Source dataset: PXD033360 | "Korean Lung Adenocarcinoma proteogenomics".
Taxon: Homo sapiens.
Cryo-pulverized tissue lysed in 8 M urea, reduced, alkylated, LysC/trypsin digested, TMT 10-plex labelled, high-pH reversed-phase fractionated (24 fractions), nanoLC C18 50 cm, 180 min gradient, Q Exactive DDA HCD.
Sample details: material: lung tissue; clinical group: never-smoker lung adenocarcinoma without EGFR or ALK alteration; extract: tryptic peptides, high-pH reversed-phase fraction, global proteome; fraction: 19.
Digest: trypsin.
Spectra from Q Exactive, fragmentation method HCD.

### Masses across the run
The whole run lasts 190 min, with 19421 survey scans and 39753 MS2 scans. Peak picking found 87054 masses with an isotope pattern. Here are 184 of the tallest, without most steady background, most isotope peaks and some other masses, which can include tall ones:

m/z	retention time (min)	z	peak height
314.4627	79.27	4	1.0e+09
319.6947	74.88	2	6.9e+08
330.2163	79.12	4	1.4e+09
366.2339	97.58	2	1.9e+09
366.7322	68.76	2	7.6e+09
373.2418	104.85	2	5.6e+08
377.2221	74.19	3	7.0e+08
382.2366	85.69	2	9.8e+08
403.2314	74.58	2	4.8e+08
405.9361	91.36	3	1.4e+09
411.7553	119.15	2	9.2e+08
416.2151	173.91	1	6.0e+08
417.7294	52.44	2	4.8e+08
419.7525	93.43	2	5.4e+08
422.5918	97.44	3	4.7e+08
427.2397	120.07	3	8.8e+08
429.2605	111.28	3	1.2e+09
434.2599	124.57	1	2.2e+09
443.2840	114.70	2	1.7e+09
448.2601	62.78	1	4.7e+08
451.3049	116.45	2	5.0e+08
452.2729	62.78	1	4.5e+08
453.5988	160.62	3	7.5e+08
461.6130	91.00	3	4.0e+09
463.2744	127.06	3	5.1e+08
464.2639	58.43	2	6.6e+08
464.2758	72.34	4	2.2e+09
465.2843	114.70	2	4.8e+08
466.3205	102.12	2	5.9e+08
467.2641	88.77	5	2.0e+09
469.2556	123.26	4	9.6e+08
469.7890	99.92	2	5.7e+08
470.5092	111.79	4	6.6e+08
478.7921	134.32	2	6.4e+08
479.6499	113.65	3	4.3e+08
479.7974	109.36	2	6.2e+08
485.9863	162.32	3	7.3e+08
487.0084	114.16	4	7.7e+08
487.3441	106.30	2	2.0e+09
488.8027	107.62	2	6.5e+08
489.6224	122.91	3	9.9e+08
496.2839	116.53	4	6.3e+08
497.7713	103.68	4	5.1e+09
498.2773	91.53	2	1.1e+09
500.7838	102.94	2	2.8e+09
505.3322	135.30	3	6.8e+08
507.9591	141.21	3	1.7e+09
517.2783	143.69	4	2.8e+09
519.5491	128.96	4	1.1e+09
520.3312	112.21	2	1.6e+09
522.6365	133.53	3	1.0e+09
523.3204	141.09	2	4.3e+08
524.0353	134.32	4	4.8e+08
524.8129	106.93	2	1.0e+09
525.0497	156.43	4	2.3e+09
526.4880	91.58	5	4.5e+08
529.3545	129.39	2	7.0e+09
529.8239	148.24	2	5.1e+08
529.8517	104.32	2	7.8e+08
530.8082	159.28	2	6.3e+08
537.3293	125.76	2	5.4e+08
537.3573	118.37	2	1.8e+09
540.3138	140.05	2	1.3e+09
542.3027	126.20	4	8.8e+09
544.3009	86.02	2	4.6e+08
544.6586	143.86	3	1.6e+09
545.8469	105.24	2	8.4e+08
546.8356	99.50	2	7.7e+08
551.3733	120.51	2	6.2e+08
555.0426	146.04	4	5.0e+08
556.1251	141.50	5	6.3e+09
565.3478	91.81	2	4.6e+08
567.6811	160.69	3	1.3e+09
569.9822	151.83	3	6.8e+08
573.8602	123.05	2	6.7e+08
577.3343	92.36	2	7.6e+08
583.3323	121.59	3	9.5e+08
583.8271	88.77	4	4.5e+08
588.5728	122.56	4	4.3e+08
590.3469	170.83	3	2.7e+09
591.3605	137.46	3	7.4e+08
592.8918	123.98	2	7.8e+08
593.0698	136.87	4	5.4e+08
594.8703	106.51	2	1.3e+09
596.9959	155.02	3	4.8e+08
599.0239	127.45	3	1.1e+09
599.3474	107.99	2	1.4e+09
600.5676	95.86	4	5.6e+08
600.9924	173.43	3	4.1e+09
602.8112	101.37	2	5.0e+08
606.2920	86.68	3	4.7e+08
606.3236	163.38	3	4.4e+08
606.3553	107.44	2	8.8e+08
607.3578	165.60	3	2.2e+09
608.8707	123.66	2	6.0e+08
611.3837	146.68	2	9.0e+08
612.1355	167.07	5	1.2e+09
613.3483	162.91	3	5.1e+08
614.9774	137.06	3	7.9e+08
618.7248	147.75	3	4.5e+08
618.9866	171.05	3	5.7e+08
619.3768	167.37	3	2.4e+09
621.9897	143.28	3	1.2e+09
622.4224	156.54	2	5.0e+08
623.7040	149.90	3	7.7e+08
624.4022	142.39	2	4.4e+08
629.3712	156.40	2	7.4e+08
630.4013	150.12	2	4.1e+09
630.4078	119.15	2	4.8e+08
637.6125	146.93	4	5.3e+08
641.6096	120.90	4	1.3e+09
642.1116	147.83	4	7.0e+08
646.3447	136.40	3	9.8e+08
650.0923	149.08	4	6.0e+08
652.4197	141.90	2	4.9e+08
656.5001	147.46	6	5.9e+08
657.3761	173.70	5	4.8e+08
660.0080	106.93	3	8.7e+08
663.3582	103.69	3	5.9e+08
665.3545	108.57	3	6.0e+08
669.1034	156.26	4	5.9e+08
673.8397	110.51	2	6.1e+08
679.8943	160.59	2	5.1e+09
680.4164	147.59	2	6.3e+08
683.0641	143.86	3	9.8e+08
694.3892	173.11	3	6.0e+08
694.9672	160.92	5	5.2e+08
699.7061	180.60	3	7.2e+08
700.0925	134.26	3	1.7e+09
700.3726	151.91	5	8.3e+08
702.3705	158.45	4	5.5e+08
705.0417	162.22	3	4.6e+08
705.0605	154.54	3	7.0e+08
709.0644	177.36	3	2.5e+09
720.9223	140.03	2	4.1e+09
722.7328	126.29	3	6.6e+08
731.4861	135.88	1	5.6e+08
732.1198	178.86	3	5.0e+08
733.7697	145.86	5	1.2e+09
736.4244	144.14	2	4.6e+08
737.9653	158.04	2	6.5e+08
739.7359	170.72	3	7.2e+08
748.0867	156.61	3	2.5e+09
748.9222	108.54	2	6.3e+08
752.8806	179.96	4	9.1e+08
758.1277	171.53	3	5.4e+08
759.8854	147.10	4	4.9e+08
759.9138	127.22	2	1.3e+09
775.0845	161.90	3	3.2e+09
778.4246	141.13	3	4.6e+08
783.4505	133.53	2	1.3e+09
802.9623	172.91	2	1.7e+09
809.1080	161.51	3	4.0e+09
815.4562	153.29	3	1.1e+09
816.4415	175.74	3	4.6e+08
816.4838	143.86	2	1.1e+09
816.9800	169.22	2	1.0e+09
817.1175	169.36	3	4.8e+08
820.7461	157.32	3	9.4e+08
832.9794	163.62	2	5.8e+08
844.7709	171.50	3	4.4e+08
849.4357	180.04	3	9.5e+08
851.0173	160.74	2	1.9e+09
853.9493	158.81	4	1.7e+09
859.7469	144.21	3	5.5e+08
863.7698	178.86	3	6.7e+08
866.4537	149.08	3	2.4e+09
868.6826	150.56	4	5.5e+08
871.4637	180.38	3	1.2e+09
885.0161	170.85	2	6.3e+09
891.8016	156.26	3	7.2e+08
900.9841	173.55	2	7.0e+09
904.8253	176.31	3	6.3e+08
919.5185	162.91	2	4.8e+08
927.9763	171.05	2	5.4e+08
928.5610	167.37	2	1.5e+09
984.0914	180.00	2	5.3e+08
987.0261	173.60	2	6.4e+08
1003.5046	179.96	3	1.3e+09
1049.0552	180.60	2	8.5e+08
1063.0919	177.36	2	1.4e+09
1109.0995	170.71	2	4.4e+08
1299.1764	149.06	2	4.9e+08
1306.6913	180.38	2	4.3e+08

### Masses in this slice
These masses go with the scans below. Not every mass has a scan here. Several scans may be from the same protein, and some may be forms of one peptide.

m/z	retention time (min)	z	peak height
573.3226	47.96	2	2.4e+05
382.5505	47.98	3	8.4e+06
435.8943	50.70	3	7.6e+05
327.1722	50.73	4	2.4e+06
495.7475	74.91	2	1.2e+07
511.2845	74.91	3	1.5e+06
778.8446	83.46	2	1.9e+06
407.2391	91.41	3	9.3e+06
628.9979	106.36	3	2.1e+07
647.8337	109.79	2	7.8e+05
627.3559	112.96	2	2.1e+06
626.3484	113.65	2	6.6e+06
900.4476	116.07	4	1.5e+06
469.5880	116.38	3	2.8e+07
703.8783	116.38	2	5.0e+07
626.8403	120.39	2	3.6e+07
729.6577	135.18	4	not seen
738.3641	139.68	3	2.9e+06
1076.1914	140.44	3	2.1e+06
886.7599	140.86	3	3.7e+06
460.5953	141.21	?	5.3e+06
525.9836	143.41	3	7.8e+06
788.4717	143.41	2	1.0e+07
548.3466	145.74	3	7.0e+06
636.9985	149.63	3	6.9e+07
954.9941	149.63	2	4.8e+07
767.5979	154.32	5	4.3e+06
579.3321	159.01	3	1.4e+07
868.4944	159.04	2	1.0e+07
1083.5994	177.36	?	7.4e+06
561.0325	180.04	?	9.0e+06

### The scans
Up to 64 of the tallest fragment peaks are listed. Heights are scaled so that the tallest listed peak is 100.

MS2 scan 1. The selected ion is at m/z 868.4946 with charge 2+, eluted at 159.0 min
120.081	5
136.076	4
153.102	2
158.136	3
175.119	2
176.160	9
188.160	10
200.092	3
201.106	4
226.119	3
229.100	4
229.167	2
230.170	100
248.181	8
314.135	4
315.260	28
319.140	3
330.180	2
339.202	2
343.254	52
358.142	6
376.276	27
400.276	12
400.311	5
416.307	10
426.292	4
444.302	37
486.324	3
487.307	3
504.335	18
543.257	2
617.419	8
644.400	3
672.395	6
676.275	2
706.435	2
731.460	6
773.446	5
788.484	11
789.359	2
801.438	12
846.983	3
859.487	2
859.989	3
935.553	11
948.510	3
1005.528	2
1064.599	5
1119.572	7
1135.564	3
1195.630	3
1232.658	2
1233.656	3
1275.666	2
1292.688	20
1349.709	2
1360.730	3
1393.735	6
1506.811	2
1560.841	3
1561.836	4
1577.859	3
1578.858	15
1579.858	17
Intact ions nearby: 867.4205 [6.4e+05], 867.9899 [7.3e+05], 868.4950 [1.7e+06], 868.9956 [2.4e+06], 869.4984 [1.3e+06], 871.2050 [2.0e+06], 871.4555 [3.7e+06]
Peptide: (tmt)-LTPMEFGNLQK(tmt)
Certainty: firm
From: Mucin-5AC (MUC5AC, P98088)
Labelled peaks:
mz,ion
230.170,tag ion
343.254,b1
444.302,b2
315.260,a1
376.276,y1
1292.688,y9
504.335,y2
801.438,b5
935.553,y6
788.484,y5
416.307,a2
617.419,y3
1119.572,b8
358.142,internal-PME
1393.735,y10
672.395,b4
731.460,y4
120.081,Imm-F
773.446,a5
1064.599,y7
201.106,internal-PM-CO
229.100,internal-PM
426.292,b2-H2O
948.510,b6
487.307,y2-NH3
644.400,a4
319.140,internal-FGN
859.989,parent-NH3 2+
1195.630,y8
1233.656,b9 isotope
486.324,y2-H2O
1275.666,y9-NH3
676.275,internal-PMEFGN
1005.528,b7
1232.658,b9
859.487,parent-H2O 2+

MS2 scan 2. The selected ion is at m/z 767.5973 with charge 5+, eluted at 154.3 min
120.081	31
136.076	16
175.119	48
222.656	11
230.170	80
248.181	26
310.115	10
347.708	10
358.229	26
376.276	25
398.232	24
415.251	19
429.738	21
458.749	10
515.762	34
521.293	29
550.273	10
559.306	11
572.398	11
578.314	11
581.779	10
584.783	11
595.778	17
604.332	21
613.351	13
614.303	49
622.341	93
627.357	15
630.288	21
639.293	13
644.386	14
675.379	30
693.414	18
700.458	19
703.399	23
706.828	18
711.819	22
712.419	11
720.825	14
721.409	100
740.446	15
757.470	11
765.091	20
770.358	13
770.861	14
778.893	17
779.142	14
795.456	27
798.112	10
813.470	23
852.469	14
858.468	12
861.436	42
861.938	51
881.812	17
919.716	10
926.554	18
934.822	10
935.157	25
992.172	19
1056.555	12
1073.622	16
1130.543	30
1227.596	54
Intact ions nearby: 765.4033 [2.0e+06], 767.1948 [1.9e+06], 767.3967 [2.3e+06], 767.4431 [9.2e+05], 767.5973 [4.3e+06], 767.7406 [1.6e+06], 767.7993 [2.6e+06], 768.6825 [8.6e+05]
Peptide: (tmt)-QYTVHGDC(cam)SYVLTK(tmt)PC(cam)DSSAFTVLAELRR selected as M+2
Certainty: firm
From: Mucin-5AC (MUC5AC, P98088)
Labelled peaks:
mz,ion
721.409,b4
622.341,b3
230.170,tag ion
861.938,y15 2+ isotope
175.119,y1
861.436,y15 2+
515.762,b7 2+
120.081,Imm-F
675.379,y12 2+
521.293,b2
358.229,b1
935.157,y22 3+ isotope
703.399,b4-H2O
711.819,b10-H2O 2+
630.288,b9-H2O 2+
429.738,b5 2+
604.332,b3-H2O
765.091,y18 3+
992.172,y24 3+
693.414,a4
595.778,b8 2+
136.076,Imm-Y
740.446,y6-NH3
627.357,y5-NH3
644.386,y5
770.861,b11 2+ isotope
720.825,b10 2+
852.469,y20 3+
639.293,b9 2+
770.358,b11 2+
858.468,b5
222.656,y3 2+
757.470,y6
572.398,internal-LTK(tmt)
310.115,internal-HGD
798.112,y19 3+
934.822,y22 3+

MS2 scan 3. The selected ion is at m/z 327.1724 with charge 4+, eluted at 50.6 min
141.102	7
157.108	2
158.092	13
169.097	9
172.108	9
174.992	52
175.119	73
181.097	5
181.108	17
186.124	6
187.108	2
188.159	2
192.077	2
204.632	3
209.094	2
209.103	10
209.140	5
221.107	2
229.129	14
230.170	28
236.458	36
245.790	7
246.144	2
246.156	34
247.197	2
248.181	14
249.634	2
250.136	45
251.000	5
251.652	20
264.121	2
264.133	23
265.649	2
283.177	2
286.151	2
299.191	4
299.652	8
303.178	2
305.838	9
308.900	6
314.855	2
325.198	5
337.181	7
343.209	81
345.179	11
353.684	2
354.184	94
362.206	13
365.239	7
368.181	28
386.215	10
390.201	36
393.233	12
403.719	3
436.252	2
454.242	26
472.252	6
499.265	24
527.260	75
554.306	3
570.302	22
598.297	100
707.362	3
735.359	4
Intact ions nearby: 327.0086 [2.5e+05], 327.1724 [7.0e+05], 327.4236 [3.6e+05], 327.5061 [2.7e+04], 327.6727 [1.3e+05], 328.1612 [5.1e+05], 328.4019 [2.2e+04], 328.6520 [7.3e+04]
Peptide: (tmt)-C(cam)HAHVEPAR
Certainty: firm
From: Mucin-5AC (MUC5AC, P98088)
Labelled peaks:
mz,ion
598.297,b3
343.209,y3
527.260,b2
175.119,y1
390.201,b1
246.156,y2
230.170,tag ion
368.181,b4 2+
454.242,y4-H2O
499.265,a2
264.133,b2 2+
570.302,a3
181.108,internal-HA-CO
229.129,y2-NH3
362.206,a1
158.092,y1-NH3
209.103,internal-HA
172.108,y3 2+
169.097,internal-PA
299.652,b3 2+
141.102,internal-PA-CO
245.790,b4 3+
472.252,y4
325.198,y3-H2O
735.359,b4
707.362,a4
157.108,y1-H2O

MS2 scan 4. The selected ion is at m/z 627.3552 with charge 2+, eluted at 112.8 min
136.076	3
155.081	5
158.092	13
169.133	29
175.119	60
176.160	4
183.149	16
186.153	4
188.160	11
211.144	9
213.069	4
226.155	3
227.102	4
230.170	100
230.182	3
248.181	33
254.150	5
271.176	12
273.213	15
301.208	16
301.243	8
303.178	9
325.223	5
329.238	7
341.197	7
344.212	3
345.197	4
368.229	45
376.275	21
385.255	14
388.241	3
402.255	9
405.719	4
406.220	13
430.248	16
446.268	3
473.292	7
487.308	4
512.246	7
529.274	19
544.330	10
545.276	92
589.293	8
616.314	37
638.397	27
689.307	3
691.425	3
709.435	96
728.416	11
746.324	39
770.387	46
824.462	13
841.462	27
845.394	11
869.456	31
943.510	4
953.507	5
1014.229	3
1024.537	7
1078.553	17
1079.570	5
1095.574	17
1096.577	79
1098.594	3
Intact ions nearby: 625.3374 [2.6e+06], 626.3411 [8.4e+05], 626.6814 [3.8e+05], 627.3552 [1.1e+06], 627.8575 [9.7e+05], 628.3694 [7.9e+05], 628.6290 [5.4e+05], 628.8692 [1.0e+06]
Peptide: (tmt)-AEDAPGVPLR
Certainty: firm
From: Mucin-5AC (MUC5AC, P98088)
Labelled peaks:
mz,ion
230.170,tag ion
709.435,y7
545.276,b3
175.119,y1
770.387,b6
368.229,y3-NH3
616.314,b4
869.456,b7
638.397,y6
841.462,a7
430.248,b2
301.208,b1
183.149,internal-PL-CO
273.213,a1
385.255,y3
158.092,y1-NH3
824.462,y8
271.176,y5 2+
211.144,internal-PL
402.255,a2
155.081,internal-PG
254.150,internal-PGV
953.507,y9

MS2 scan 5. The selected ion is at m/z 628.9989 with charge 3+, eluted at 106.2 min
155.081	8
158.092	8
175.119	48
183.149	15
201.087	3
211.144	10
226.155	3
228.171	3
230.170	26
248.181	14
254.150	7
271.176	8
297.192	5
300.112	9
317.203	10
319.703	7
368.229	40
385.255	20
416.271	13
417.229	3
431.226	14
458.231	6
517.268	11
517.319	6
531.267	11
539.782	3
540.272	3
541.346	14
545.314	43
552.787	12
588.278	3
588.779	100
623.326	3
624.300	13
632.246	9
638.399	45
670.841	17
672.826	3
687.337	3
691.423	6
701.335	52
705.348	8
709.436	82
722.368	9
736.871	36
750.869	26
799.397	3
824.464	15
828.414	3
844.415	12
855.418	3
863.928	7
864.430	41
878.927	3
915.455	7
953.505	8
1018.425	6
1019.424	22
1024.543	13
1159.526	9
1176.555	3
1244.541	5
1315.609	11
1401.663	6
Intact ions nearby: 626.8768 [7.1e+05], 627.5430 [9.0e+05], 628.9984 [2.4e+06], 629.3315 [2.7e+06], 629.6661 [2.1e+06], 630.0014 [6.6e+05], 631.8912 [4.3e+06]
Against scan 4, this peptide measures about 631.28 Da heavier. Shared peaks include that scan's y1, y3, y5 2+, y6, y7, y8 and y9. Moved by the same mass: that scan's b3 to 1176.555 (b8 here), b6 to 1401.663 (b11 here).
Peptide: (tmt)-SVEC(cam)RAEDAPGVPLR
Certainty: firm
From: Mucin-5AC (MUC5AC, P98088)
Labelled peaks:
mz,ion
588.779,b8 2+
709.436,y7
701.335,b11 2+
175.119,y1
638.399,y6
545.314,b3
368.229,y3-NH3
230.170,tag ion
750.869,b12 2+
385.255,y3
670.841,y12 2+
183.149,internal-PL-CO
824.464,y8
541.346,y5
431.226,b5 2+
416.271,b2
624.300,b9 2+
1024.543,y10
844.415,b5-NH3
531.267,b7 2+
211.144,internal-PL
317.203,b1
1159.526,b8-NH3
158.092,y1-NH3
155.081,internal-PG
705.348,b4
953.505,y9
271.176,y5 2+
915.455,b6-NH3
319.703,y6 2+
254.150,internal-PGV
458.231,b6-NH3 2+
517.319,a3
1401.663,b11
672.826,b10 2+
201.087,internal-AE
799.397,b13 2+
687.337,b4-H2O
623.326,parent-NH3 3+
1176.555,b8

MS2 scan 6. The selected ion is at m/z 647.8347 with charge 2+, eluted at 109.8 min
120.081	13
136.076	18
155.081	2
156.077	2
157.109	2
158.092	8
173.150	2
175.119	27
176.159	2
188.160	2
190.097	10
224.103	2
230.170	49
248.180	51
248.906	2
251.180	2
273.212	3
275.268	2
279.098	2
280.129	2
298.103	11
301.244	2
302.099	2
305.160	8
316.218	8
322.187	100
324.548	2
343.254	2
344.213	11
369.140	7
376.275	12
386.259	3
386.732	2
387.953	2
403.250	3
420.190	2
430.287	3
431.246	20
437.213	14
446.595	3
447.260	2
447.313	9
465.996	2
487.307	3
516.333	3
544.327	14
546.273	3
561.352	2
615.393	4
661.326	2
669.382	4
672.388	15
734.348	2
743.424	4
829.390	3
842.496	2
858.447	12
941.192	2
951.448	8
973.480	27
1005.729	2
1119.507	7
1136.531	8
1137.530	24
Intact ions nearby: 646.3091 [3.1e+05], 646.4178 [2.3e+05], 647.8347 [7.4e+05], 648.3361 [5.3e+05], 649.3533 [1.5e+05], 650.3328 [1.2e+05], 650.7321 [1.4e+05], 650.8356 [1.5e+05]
Peptide: (tmt)-NSIQADDFR
Certainty: firm
From: Mucin-5AC (MUC5AC, P98088)
Labelled peaks:
mz,ion
322.187,y2
230.170,tag ion
175.119,y1
973.480,b7
431.246,b2
672.388,b4
437.213,y3
544.327,b3
120.081,Imm-F
858.447,b6
344.213,b1
305.160,y2-NH3
158.092,y1-NH3
316.218,a1
951.448,y8
743.424,b5
516.333,a3
403.250,a2
302.099,internal-ADD
420.190,y3-NH3
157.109,y1-H2O

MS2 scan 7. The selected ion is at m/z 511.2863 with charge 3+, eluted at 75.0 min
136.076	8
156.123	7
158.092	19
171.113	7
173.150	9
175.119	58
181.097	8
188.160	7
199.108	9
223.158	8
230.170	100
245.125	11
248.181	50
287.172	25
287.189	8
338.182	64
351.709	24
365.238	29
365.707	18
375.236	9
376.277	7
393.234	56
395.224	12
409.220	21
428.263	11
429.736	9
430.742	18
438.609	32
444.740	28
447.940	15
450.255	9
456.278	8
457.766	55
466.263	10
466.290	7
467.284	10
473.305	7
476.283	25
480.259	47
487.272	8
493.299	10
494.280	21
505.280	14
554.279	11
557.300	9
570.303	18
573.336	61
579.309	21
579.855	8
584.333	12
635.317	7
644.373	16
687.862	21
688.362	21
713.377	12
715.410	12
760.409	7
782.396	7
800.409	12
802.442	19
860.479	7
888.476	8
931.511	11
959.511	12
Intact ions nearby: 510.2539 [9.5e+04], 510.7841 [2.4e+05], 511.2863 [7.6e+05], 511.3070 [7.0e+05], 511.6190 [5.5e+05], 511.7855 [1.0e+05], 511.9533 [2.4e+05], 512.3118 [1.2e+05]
Peptide: (tmt)-RSQESAAPTLSR
Certainty: firm
From: Mucin-5AC (MUC5AC, P98088)
Labelled peaks:
mz,ion
230.170,tag ion
573.336,y5
175.119,y1
480.259,b7 2+
444.740,b6 2+
287.172,y5 2+
476.283,y4
579.309,b9 2+
409.220,b5 2+
158.092,y1-NH3
802.442,y8
570.303,b9-H2O 2+
365.707,b4 2+
644.373,y6
505.280,parent-H2O 3+
584.333,b3-NH3
713.377,b4-NH3
715.410,y7
959.511,b7
800.409,b5-NH3
931.511,a7
245.125,y2-NH3
375.236,y3
199.108,internal-PT
181.097,internal-PT-H2O
456.278,b2-NH3
888.476,b6
473.305,b2
171.113,internal-PT-CO
860.479,a6

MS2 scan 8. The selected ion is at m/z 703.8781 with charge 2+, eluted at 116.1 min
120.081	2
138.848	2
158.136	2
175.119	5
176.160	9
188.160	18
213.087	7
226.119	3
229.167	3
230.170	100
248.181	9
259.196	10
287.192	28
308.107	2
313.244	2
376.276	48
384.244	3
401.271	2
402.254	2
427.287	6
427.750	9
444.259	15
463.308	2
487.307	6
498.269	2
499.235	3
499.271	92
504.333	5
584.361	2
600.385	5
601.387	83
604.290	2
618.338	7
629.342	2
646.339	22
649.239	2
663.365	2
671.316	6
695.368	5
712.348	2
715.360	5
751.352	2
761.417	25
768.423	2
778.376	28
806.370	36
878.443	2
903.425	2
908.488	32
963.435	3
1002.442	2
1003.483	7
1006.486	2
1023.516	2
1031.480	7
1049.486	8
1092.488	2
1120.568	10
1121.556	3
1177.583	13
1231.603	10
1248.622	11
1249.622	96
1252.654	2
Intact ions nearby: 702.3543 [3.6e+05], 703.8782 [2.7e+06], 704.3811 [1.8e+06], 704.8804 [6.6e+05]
Peptide: (tmt)-GPDFC(cam)PQK(tmt)
Certainty: firm
From: Mucin-5AC (MUC5AC, P98088)
Labelled peaks:
mz,ion
230.170,tag ion
499.271,b3
601.387,y3
376.276,y1
806.370,b5
908.488,y5
287.192,b1
778.376,a5
761.417,y4
646.339,b4
1120.568,y7
259.196,a1
1003.483,a7
1031.480,b7
213.087,internal-PD
487.307,y2-NH3
504.333,y2
695.368,parent-NH3 2+
226.119,internal-PQ
384.244,b2
903.425,b6
120.081,Imm-F
308.107,internal-FC(cam)
1006.486,y6-NH3
1023.516,y6
584.361,y3-NH3

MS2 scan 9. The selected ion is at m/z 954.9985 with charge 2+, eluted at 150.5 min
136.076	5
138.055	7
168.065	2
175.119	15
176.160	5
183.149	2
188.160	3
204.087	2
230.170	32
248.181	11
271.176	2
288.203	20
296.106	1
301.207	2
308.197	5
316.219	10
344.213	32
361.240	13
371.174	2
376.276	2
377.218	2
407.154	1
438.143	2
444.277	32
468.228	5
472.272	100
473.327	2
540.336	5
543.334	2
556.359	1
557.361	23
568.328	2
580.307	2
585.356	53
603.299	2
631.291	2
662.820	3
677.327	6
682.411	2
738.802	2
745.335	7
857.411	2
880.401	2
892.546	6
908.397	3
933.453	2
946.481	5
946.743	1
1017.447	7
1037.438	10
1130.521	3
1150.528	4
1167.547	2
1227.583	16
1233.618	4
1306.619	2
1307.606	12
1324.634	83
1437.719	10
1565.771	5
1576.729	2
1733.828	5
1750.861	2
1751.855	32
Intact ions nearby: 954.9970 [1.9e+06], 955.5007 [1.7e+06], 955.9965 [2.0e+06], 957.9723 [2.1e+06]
Peptide: (tmt)-NQLPPIC(cam)YNYEIR
Certainty: firm
From: Mucin-5AC (MUC5AC, P98088)
Labelled peaks:
mz,ion
472.272,b2
1324.634,y10
585.356,b3
344.213,b1
444.277,a2
230.170,tag ion
557.361,a3
288.203,y2
1227.583,y9
175.119,y1
1307.606,y10-NH3
1437.719,y11
316.219,a1
1017.447,y7
745.335,internal-PPIC(cam)YN
892.546,b6
677.327,y5-NH3
468.228,internal-PPIC(cam)
1565.771,y12
136.076,Imm-Y
308.197,internal-LPP
946.481,parent-NH3 2+
1130.521,y8
662.820,y10 2+
271.176,y2-NH3
568.328,b3-NH3
631.291,internal-PPIC(cam)Y
682.411,b4
371.174,internal-PIC(cam)
438.143,internal-C(cam)YN
580.307,y4
857.411,y6
1306.619,y10-H2O
407.154,internal-NYE

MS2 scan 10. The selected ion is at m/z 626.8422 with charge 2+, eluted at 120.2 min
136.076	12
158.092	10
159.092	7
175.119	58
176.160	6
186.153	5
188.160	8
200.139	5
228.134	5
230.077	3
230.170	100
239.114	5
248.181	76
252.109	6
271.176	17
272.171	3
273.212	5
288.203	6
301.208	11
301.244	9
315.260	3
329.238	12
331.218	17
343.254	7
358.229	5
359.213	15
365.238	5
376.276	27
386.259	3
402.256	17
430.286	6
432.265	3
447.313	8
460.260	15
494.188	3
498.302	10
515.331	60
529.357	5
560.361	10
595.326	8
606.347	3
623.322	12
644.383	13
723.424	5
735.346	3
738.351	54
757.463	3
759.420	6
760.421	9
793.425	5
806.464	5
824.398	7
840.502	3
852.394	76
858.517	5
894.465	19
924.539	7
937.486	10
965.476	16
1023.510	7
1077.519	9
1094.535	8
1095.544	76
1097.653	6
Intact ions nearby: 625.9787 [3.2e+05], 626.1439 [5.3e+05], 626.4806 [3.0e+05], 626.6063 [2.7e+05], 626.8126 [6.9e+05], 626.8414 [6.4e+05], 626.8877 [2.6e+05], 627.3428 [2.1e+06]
Peptide: (tmt)-ETYN(deam)NIIR
Certainty: firm
From: Mucin-5AC (MUC5AC, P98088)
Labelled peaks:
mz,ion
230.170,tag ion
852.394,b5
515.331,y4
175.119,y1
738.351,b4
894.465,y7
271.176,y2-NH3
331.218,a1
965.476,b6
460.260,b2
359.213,b1
623.322,b3
136.076,Imm-Y
498.302,y4-NH3
158.092,y1-NH3
937.486,a6
595.326,a3
824.398,a5
288.203,y2
200.139,internal-NI-CO
228.134,internal-NI
793.425,y6
494.188,internal-TYN(deam)N
230.077,internal-N(deam)N
432.265,a2

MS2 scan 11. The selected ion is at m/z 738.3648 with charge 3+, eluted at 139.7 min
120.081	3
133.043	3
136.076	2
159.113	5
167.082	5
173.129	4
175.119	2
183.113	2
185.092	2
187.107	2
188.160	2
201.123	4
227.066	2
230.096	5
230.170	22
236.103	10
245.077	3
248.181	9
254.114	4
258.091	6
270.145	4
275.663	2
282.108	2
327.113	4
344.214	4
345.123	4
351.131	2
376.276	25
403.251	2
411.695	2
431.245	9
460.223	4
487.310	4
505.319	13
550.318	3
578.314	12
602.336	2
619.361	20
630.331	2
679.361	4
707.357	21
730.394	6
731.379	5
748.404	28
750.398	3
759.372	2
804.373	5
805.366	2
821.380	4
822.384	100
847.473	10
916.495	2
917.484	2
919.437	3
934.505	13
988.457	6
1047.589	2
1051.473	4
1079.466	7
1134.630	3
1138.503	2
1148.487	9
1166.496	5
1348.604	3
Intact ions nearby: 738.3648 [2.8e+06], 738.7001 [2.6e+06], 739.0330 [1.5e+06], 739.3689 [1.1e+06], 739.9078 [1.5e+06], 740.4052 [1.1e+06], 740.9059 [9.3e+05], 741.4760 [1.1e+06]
Peptide: (tmt)-NSFEDPC(cam)SLSVENEK(tmt)
Certainty: firm
From: Mucin-5AC (MUC5AC, P98088)
Labelled peaks:
mz,ion
822.384,b5
748.404,y4
376.276,y1
230.170,tag ion
707.357,b4
619.361,y3
934.505,y6
505.319,y2
578.314,b3
847.473,y5
1148.487,b8-H2O
431.245,b2
1079.466,b7
730.394,y4-H2O
258.091,internal-PC(cam)
731.379,y4-NH3
230.096,internal-PC(cam)-CO
159.113,internal-SV-CO
804.373,b5-H2O
1166.496,b8
173.129,internal-SL-CO
344.214,b1
1051.473,a7
345.123,internal-PC(cam)S
201.123,internal-SL
487.310,y2-H2O
679.361,a4
327.113,internal-PC(cam)S-H2O
919.437,b6
550.318,a3
1134.630,y8
1348.604,b10-H2O
245.077,internal-ED
120.081,Imm-F
133.043,Imm-C(cam)
602.336,y3-NH3
917.484,y6-NH3
1047.589,y7
1138.503,a8
227.066,internal-ED-H2O
403.251,a2
916.495,y6-H2O
187.107,internal-SV
183.113,internal-SL-H2O

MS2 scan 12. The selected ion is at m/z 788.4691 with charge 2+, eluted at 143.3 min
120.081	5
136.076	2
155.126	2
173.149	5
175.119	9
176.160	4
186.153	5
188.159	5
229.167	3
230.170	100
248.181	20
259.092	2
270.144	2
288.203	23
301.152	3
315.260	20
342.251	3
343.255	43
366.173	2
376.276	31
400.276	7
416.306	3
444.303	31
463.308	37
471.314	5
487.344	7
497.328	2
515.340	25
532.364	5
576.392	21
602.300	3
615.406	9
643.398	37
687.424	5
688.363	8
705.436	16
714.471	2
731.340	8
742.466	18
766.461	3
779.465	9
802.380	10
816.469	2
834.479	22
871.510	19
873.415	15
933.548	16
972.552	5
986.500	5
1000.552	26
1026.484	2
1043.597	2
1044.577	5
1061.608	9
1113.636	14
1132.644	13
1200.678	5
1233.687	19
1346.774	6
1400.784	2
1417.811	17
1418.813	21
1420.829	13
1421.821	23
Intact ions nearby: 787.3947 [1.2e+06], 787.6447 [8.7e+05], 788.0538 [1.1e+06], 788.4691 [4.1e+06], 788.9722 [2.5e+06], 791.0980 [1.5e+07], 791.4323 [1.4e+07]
Peptide: (tmt)-LTAQVEELSK(tmt)
Certainty: firm
From: a variant or close relative of Nuclear mitotic apparatus protein 1 (NUMA1, Q14980)
Labelled peaks:
mz,ion
230.170,tag ion
343.255,b1
643.398,b4
463.308,y2
444.303,b2
376.276,y1
1000.552,b7
515.340,b3
834.479,y5
576.392,y3
315.260,a1
871.510,b6
1233.687,y9
742.466,b5
705.436,y4
933.548,y6
1113.636,b8
1132.644,y8
779.465,parent-H2O 2+
615.406,a4
1061.608,y7
487.344,a3
972.552,a7
1044.577,y7-NH3
1200.678,b9
687.424,y4-H2O
416.306,a2
301.152,internal-TAQ
714.471,a5
497.328,b3-H2O
816.469,y5-H2O
259.092,internal-EE
1043.597,y7-H2O

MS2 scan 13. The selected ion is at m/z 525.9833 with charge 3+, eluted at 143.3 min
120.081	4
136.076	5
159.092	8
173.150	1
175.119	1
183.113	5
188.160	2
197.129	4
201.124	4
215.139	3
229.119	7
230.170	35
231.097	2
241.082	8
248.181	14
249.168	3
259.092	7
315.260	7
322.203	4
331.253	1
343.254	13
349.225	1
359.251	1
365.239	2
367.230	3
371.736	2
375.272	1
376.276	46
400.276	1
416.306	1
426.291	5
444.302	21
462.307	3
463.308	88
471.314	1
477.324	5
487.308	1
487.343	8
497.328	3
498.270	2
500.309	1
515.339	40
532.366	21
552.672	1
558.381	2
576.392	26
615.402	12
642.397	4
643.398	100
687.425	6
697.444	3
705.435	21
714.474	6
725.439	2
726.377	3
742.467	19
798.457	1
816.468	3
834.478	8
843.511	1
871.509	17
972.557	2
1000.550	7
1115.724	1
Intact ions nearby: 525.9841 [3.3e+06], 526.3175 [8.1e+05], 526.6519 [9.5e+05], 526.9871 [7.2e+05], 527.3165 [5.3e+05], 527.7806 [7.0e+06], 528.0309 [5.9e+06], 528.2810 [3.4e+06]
The same neutral mass as scan 12, in a different charge state and at about the same time. Recurring here: scan 12's b5, b6, b7, y1, y2, y3, y4 and y5.
Peptide: (tmt)-LTAQVEELSK(tmt)
Certainty: firm
From: a variant or close relative of Nuclear mitotic apparatus protein 1 (NUMA1, Q14980)
Labelled peaks:
mz,ion
643.398,b4
463.308,y2
376.276,y1
515.339,b3
230.170,tag ion
576.392,y3
444.302,b2
705.435,y4
742.467,b5
871.509,b6
343.254,b1
615.402,a4
834.478,y5
241.082,internal-EE-H2O
487.343,a3
259.092,internal-EE
229.119,internal-VE
1000.550,b7
315.260,a1
714.474,a5
687.425,y4-H2O
426.291,b2-H2O
183.113,internal-LS-H2O
201.124,internal-LS
816.468,y5-H2O
497.328,b3-H2O
231.097,internal-EE-CO
972.557,a7
725.439,b5-NH3
558.381,y3-H2O
416.306,a2
843.511,a6
359.251,y1-NH3

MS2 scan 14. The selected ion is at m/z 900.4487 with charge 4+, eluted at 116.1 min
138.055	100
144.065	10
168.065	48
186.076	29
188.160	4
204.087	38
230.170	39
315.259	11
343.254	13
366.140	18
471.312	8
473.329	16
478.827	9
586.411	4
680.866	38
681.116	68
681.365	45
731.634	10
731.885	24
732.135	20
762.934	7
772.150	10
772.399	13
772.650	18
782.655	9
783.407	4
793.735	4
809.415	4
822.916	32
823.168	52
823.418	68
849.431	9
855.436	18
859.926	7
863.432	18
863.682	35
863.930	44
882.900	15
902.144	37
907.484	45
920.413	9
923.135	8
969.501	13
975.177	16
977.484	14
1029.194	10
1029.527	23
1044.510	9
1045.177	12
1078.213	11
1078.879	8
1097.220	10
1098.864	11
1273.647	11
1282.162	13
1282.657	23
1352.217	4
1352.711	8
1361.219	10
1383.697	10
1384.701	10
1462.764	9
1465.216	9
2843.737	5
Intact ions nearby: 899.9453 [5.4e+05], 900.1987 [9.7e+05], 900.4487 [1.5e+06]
Peptide: (tmt)-IQC(cam)C(cam)ETVNVC(cam)RDITRLPK(tmt) carrying about 876 Da of N-glycan of unsettled composition, taking the precursor as the M+2 isotope peak
Certainty: good
From: Mucin-5AC (MUC5AC, P98088)
Labelled peaks:
mz,ion
138.055,HexNAc fragment
823.418,Y3 4+ 2nd isotope
681.116,Y0 4+ isotope
823.168,Y3 4+ isotope
168.065,HexNAc-2H2O
681.365,Y0 4+ 2nd isotope
907.484,Y0 3+
863.930,Y4 4+ 2nd isotope
230.170,tag ion
204.087,HexNAc
680.866,Y0 4+
863.682,Y4 4+ isotope
822.916,Y3 4+
186.076,HexNAc-H2O
731.885,Y1 4+ isotope
732.135,Y1 4+ 2nd isotope
863.432,Y4 4+
366.140,HexHexNAc
473.329,y2
975.177,Y1 3+
882.900,b12 2+
343.254,b1
315.259,a1
731.634,Y1 4+
144.065,HexNAc fragment
478.827,y6 2+
920.413,b5
471.312,b2
586.411,y3

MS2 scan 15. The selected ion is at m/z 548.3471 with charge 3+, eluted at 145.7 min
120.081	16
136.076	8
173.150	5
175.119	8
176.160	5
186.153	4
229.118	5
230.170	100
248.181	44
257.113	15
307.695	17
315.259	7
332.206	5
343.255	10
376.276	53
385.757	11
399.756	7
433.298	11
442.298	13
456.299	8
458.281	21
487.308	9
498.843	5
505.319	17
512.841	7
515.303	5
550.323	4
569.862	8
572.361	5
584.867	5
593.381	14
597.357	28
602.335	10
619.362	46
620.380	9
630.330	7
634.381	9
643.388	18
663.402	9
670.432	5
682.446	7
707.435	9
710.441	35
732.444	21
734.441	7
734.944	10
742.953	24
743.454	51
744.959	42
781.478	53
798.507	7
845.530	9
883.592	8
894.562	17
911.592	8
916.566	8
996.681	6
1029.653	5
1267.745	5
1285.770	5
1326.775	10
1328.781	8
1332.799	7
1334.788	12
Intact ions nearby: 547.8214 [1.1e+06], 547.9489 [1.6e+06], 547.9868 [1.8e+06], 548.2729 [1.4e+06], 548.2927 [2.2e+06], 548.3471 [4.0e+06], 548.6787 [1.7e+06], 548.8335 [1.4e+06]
Peptide: (tmt)-IDRLALLNEK(tmt)
Certainty: firm
From: Nuclear mitotic apparatus protein 1 (NUMA1, Q14980)
Labelled peaks:
mz,ion
230.170,tag ion
781.478,b5-NH3
376.276,y1
619.362,y3
710.441,b4-NH3
597.357,b3-NH3
732.444,y4
458.281,b2
894.562,b6-NH3
505.319,y2
307.695,b3 2+
593.381,y8 2+
602.335,y3-NH3
343.255,b1
487.308,y2-H2O
845.530,y5
634.381,b9 2+
569.862,b8 2+
911.592,b6
916.566,y6
883.592,a6
456.299,b6 2+
399.756,b5 2+
798.507,b5
315.259,a1
512.841,b7 2+
1029.653,y7
584.867,y8-NH3 2+

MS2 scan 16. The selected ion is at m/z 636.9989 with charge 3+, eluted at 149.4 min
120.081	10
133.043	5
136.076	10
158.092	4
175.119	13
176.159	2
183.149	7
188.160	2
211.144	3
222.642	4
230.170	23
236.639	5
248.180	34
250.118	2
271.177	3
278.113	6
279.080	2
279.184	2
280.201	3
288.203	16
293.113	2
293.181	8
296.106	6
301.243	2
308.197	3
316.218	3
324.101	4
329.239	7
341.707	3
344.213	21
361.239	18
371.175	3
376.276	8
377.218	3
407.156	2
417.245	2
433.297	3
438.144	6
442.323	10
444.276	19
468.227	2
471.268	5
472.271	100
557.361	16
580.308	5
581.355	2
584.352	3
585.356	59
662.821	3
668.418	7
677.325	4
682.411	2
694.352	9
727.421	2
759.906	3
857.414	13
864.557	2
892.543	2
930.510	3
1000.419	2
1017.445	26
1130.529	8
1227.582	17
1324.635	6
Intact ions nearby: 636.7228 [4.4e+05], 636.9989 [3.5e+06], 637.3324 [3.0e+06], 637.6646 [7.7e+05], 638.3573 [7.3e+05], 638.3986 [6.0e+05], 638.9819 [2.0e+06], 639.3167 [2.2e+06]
The same neutral mass as scan 9, in a different charge state. The peaks in common include that scan's y2, y4, y6, y7, y8, y9, y10 and y10 2+.
Peptide: (tmt)-NQLPPIC(cam)YNYEIR
Certainty: firm
From: Mucin-5AC (MUC5AC, P98088)
Labelled peaks:
mz,ion
472.271,b2
585.356,b3
1017.445,y7
230.170,tag ion
344.213,b1
444.276,a2
1227.582,y9
288.203,y2
557.361,a3
175.119,y1
857.414,y6
136.076,Imm-Y
694.352,y5
1130.529,y8
183.149,internal-LP-CO
296.106,internal-C(cam)Y-CO
438.144,internal-C(cam)YN
1324.635,y10
278.113,internal-YN
133.043,Imm-C(cam)
580.308,y4
677.325,y5-NH3
324.101,internal-C(cam)Y
158.092,y1-NH3
371.175,internal-PIC(cam)
308.197,internal-LPP
211.144,internal-LP
316.218,a1
662.821,y10 2+
271.177,y2-NH3
892.543,b6
682.411,b4
468.227,internal-PPIC(cam)
407.156,internal-NYE
417.245,y3
293.113,internal-YE
1000.419,y7-NH3
250.118,internal-YN-CO

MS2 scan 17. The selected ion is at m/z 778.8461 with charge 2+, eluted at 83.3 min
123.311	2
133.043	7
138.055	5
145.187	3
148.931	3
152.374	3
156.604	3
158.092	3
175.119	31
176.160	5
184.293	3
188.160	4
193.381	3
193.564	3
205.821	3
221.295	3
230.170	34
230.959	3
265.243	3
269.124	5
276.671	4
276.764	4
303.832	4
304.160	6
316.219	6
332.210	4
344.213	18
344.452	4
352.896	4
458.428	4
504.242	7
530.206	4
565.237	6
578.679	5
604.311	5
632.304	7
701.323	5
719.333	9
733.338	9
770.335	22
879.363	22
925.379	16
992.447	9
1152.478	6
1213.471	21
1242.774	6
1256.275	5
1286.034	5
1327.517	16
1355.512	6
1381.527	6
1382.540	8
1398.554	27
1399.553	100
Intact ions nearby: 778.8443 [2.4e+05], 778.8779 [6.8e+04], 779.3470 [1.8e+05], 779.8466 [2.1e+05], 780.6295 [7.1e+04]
Peptide: (tmt)-NC(cam)QSC(cam)LC(cam)TER
Certainty: firm
From: Mucin-5AC (MUC5AC, P98088)
Labelled peaks:
mz,ion
230.170,tag ion
175.119,y1
770.335,parent-NH3 2+
879.363,b5
1213.471,y9
344.213,b1
925.379,y7
719.333,b4
992.447,b6
632.304,b3
133.043,Imm-C(cam)
504.242,b2
1152.478,b7
316.219,a1
565.237,y4
304.160,y2
701.323,b4-H2O
604.311,a3
158.092,y1-NH3

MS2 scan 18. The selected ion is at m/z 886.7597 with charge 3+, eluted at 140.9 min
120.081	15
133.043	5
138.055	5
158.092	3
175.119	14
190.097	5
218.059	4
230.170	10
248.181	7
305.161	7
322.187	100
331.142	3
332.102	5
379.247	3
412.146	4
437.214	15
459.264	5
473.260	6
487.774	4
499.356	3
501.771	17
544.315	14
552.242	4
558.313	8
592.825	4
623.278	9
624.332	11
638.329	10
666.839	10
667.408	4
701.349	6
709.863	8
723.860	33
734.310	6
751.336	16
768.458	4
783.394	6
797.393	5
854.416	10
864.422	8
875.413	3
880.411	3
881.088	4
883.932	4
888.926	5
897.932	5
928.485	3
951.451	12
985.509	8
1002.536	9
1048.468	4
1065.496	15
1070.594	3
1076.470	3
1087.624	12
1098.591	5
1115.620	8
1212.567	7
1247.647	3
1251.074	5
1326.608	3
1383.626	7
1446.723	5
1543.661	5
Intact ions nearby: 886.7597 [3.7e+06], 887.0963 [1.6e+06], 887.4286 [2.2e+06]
Relative to scan 6, the neutral mass is about 1363.60 Da heavier. Shared peaks include scan 6's y1, y2, y3 and y8.
Peptide: (tmt)-LRGQTC(cam)GLC(cam)GNFNSIQADDFR
Certainty: firm
From: Mucin-5AC (MUC5AC, P98088)
Labelled peaks:
mz,ion
322.187,y2
723.860,b11 2+
501.771,b7 2+
751.336,y6
1065.496,y9
437.214,y3
120.081,Imm-F
175.119,y1
951.451,y8
1087.624,a8
854.416,b13 2+
666.839,b10 2+
230.170,tag ion
638.329,b9 2+
623.278,y5
1002.536,b7
864.422,y7
985.509,b7-NH3
1115.620,b8
558.313,b8 2+
305.161,y2-NH3
1383.626,y12
1212.567,y10
473.260,b6 2+
734.310,y6-NH3
1446.723,b11
888.926,b14-H2O 2+
797.393,b12 2+
1543.661,y13
897.932,b14 2+
1098.591,b8-NH3
133.043,Imm-C(cam)
332.102,internal-C(cam)GN
768.458,b5-NH3
218.059,internal-C(cam)G
552.242,y4
1048.468,y9-NH3
881.088,parent-NH3 3+
667.408,b4-NH3
1326.608,y11
158.092,y1-NH3
928.485,b6-NH3
331.142,internal-C(cam)GL
499.356,b2

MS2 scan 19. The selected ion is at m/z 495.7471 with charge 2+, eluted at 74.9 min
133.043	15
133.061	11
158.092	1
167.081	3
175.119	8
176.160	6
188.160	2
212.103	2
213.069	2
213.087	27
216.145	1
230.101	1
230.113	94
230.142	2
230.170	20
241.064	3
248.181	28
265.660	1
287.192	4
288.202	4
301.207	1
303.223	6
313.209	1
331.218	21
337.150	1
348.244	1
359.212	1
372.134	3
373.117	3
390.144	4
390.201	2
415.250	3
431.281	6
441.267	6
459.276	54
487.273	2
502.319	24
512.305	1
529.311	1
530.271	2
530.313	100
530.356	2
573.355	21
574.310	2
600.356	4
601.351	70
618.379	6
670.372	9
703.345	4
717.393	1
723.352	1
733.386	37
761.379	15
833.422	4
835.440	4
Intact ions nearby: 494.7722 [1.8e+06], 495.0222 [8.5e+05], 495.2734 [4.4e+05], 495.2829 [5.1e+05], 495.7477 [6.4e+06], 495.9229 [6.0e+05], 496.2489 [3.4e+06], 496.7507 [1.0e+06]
Peptide: (tmt)-TQAAC(cam)PN
Certainty: firm
From: Mucin-5AC (MUC5AC, P98088)
Labelled peaks:
mz,ion
530.313,b3
230.113,y2
601.351,b4
459.276,b2
733.386,a5
213.087,y2-NH3
502.319,a3
573.355,a4
331.218,b1
230.170,tag ion
133.043,Imm-C(cam)
761.379,b5
133.061,y1
431.281,a2
441.267,b2-H2O
303.223,a1
390.144,y3
373.117,y3-NH3
372.134,y3-H2O
212.103,y2-H2O
512.305,b3-H2O

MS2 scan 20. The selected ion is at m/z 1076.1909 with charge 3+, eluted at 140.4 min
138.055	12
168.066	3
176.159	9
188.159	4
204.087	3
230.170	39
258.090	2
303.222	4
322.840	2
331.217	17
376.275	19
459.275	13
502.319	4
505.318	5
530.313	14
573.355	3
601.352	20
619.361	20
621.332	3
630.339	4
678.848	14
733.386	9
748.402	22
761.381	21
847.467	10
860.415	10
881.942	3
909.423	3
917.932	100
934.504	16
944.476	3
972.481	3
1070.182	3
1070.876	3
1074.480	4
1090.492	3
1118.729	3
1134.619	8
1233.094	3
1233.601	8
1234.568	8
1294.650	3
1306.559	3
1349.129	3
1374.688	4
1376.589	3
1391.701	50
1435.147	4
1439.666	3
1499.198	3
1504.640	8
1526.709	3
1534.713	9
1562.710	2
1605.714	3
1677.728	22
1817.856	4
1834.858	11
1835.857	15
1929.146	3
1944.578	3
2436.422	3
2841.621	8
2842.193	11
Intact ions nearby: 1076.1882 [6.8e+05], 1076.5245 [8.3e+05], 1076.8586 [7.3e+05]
Peptide: (tmt)-TQAAC(cam)PNIRN(deam)SFEDPC(cam)SLSVENEK(tmt) selected as M+1
Certainty: good
From: Mucin-5AC (MUC5AC, P98088)
Labelled peaks:
mz,ion
917.932,b14 2+
1391.701,y10
230.170,tag ion
748.402,y4
761.381,b5
601.352,b4
619.361,y3
376.275,y1
331.217,b1
934.504,y6
1835.857,b14 isotope
678.848,b10 2+
530.313,b3
459.275,b2
1834.858,b14
860.415,b13 2+
847.467,y5
733.386,a5
1233.601,y19 2+ isotope
1134.619,y8
505.318,y2
1374.688,y10-NH3
303.222,a1
502.319,a3
972.481,b7
1233.094,y19 2+
909.423,b14-NH3 2+
621.332,b9 2+
944.476,a7
1070.182,parent-NH3 3+
1439.666,y23-NH3 2+
573.355,a4
1294.650,y9
258.090,internal-C(cam)P

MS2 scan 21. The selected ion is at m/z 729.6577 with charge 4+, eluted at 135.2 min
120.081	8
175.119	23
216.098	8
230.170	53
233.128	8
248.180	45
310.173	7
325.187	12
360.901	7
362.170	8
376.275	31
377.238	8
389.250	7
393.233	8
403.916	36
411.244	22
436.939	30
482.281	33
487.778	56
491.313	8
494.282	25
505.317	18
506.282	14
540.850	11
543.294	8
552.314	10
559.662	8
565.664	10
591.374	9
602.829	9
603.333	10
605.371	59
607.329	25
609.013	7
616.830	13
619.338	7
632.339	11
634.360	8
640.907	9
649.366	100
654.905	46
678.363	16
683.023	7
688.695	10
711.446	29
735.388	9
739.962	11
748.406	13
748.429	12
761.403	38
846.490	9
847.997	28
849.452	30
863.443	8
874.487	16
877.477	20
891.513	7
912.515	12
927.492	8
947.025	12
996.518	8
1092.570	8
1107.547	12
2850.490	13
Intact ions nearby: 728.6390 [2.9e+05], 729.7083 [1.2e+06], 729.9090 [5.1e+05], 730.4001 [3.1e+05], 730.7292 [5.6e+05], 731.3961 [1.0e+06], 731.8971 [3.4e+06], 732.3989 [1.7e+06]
Peptide: (tmt)-LSHGK(tmt)VEVIGTDESQEVPYTIR
Certainty: good
From: Mucin-5AC (MUC5AC, P98088)
Labelled peaks:
mz,ion
649.366,y5
605.371,b7 2+
230.170,tag ion
654.905,b8 2+
403.916,b7 3+
436.939,b8 3+
711.446,b9 2+
847.997,b12 2+
175.119,y1
877.477,y7
947.025,b14-H2O 2+
748.429,y6
325.187,y5 2+
912.515,b13 2+
739.962,b10 2+
632.339,y5-NH3
540.850,b6 2+
552.314,y4
565.664,b12 3+
362.170,internal-PYT
216.098,internal-SQ
1092.570,y9
491.313,b5 2+
360.901,b6 3+
389.250,y3

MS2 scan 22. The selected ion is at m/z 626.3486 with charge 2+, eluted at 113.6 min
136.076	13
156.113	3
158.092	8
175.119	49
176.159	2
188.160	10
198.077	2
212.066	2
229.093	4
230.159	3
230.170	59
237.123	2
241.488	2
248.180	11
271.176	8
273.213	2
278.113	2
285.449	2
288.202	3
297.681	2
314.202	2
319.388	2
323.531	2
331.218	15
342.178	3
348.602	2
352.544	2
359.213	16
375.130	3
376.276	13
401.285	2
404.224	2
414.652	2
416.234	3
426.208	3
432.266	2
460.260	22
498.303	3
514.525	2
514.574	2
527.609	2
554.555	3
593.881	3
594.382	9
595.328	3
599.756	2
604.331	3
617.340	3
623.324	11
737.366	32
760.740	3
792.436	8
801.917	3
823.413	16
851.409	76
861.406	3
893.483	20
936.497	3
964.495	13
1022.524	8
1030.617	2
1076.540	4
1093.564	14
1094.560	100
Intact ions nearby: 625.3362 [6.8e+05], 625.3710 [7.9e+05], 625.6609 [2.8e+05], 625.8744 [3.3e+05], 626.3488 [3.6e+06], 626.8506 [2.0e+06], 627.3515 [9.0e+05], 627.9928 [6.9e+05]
Against scan 10, the neutral mass is about 0.99 Da lighter. Shared peaks include scan 10's b1, b2, b3, y1 and y2. Moved by the same mass: scan 10's b4 to 737.366, b5 to 851.409, b6 to 964.495, y6 to 792.436, y7 to 893.483.
Peptide: (tmt)-ETYNNIIR
Certainty: firm
From: Mucin-5AC (MUC5AC, P98088)
Labelled peaks:
mz,ion
851.409,b5
230.170,tag ion
175.119,y1
737.366,b4
460.260,b2
893.483,y7
359.213,b1
823.413,a5
331.218,a1
964.495,b6
136.076,Imm-Y
623.324,b3
271.176,y2-NH3
158.092,y1-NH3
792.436,y6
229.093,internal-NN
498.303,y4-NH3
288.202,y2
617.340,parent-H2O 2+
342.178,internal-NNI
936.497,a6
595.328,a3
401.285,y3
432.266,a2
278.113,internal-YN

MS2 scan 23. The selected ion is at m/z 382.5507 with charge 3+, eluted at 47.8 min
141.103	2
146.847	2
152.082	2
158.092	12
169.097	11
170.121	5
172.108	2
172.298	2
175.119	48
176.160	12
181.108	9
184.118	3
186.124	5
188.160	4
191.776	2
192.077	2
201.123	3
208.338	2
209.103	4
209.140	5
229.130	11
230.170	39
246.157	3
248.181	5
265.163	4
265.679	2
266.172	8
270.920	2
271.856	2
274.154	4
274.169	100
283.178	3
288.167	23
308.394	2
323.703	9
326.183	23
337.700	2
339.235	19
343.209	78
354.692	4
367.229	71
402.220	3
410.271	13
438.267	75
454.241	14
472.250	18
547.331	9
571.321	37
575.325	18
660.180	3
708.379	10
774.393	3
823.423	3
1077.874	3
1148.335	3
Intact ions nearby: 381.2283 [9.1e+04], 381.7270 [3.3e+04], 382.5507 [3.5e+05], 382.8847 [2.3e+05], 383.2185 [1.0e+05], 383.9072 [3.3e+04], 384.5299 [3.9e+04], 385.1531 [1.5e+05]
Against scan 3, this peptide measures about 160.03 Da lighter. Recurring here: scan 3's y1, y2, y3, y3 2+ and y4. Moved by the same mass, divided by the ion's charge: scan 3's b2 to 367.229 (b1 here), b2 2+ to 184.118 (b1 2+ here), b3 to 438.267 (b2 here), b4 to 575.325 (b3 here), b4 2+ to 288.167 (b3 2+ here).
Peptide: (tmt)-HAHVEPAR
Certainty: firm
From: Mucin-5AC (MUC5AC, P98088)
Labelled peaks:
mz,ion
343.209,y3
438.267,b2
367.229,b1
175.119,y1
230.170,tag ion
571.321,y5
288.167,b3 2+
326.183,y3-NH3
339.235,a1
472.250,y4
575.325,b3
454.241,y4-H2O
410.271,a2
158.092,y1-NH3
229.130,y2-NH3
169.097,internal-PA
708.379,y6
547.331,a3
181.108,internal-AH-CO
354.692,y6 2+
209.103,internal-AH
402.220,b5 2+
246.157,y2
184.118,b1 2+
141.103,internal-PA-CO
172.108,y3 2+
337.700,b4 2+

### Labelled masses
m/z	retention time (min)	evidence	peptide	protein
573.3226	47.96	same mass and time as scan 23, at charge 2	(tmt)-HAHVEPAR	MUC5AC
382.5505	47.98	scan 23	(tmt)-HAHVEPAR	MUC5AC
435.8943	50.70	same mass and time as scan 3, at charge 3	(tmt)-C(cam)HAHVEPAR	MUC5AC
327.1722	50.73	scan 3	(tmt)-C(cam)HAHVEPAR	MUC5AC
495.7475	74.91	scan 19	(tmt)-TQAAC(cam)PN	MUC5AC
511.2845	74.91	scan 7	(tmt)-RSQESAAPTLSR	MUC5AC
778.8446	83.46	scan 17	(tmt)-NC(cam)QSC(cam)LC(cam)TER	MUC5AC
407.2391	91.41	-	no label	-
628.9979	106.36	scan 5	(tmt)-SVEC(cam)RAEDAPGVPLR	MUC5AC
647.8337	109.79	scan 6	(tmt)-NSIQADDFR	MUC5AC
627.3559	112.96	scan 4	(tmt)-AEDAPGVPLR	MUC5AC
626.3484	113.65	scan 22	(tmt)-ETYNNIIR	MUC5AC
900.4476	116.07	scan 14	(tmt)-IQC(cam)C(cam)ETVNVC(cam)RDITRLPK(tmt) plus an N-glycan near 876 Da; its composition is open, taking the precursor as the M+2 isotope peak	MUC5AC
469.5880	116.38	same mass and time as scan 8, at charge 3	(tmt)-GPDFC(cam)PQK(tmt)	MUC5AC
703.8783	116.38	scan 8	(tmt)-GPDFC(cam)PQK(tmt)	MUC5AC
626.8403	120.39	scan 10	(tmt)-ETYN(deam)NIIR	MUC5AC
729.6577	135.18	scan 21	(tmt)-LSHGK(tmt)VEVIGTDESQEVPYTIR	MUC5AC
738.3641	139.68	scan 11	(tmt)-NSFEDPC(cam)SLSVENEK(tmt)	MUC5AC
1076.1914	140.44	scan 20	(tmt)-TQAAC(cam)PNIRN(deam)SFEDPC(cam)SLSVENEK(tmt) selected as M+1	MUC5AC
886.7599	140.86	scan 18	(tmt)-LRGQTC(cam)GLC(cam)GNFNSIQADDFR	MUC5AC
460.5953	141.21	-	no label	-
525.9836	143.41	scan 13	(tmt)-LTAQVEELSK(tmt)	a variant or close relative of NUMA1
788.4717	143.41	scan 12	(tmt)-LTAQVEELSK(tmt)	a variant or close relative of NUMA1
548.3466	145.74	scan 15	(tmt)-IDRLALLNEK(tmt)	NUMA1
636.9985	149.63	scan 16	(tmt)-NQLPPIC(cam)YNYEIR	MUC5AC
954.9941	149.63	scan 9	(tmt)-NQLPPIC(cam)YNYEIR	MUC5AC
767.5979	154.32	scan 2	(tmt)-QYTVHGDC(cam)SYVLTK(tmt)PC(cam)DSSAFTVLAELRR selected as M+2	MUC5AC
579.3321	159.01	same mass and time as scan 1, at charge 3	(tmt)-LTPMEFGNLQK(tmt)	MUC5AC
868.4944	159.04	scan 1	(tmt)-LTPMEFGNLQK(tmt)	MUC5AC
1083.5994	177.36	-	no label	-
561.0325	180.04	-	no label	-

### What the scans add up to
- Scans 1, 2, 3, 4, 5, 6, 7, 8, 9, 10, 11, 14, 16, 17, 18, 19, 20, 21, 22 and 23: 18 peptides of Mucin-5AC (MUC5AC, P98088). These scans cover residues 124-135, 230-240, 330-337, 449-477, 563-583, 602-625, 975-996, 1106-1114, 1255-1264, 1426-1440, 1655-1685 and 1768-1775 of its 5654 residues.
- Scans 12, 13 and 15: 2 peptides of Nuclear mitotic apparatus protein 1 (NUMA1, Q14980) or of its close relatives.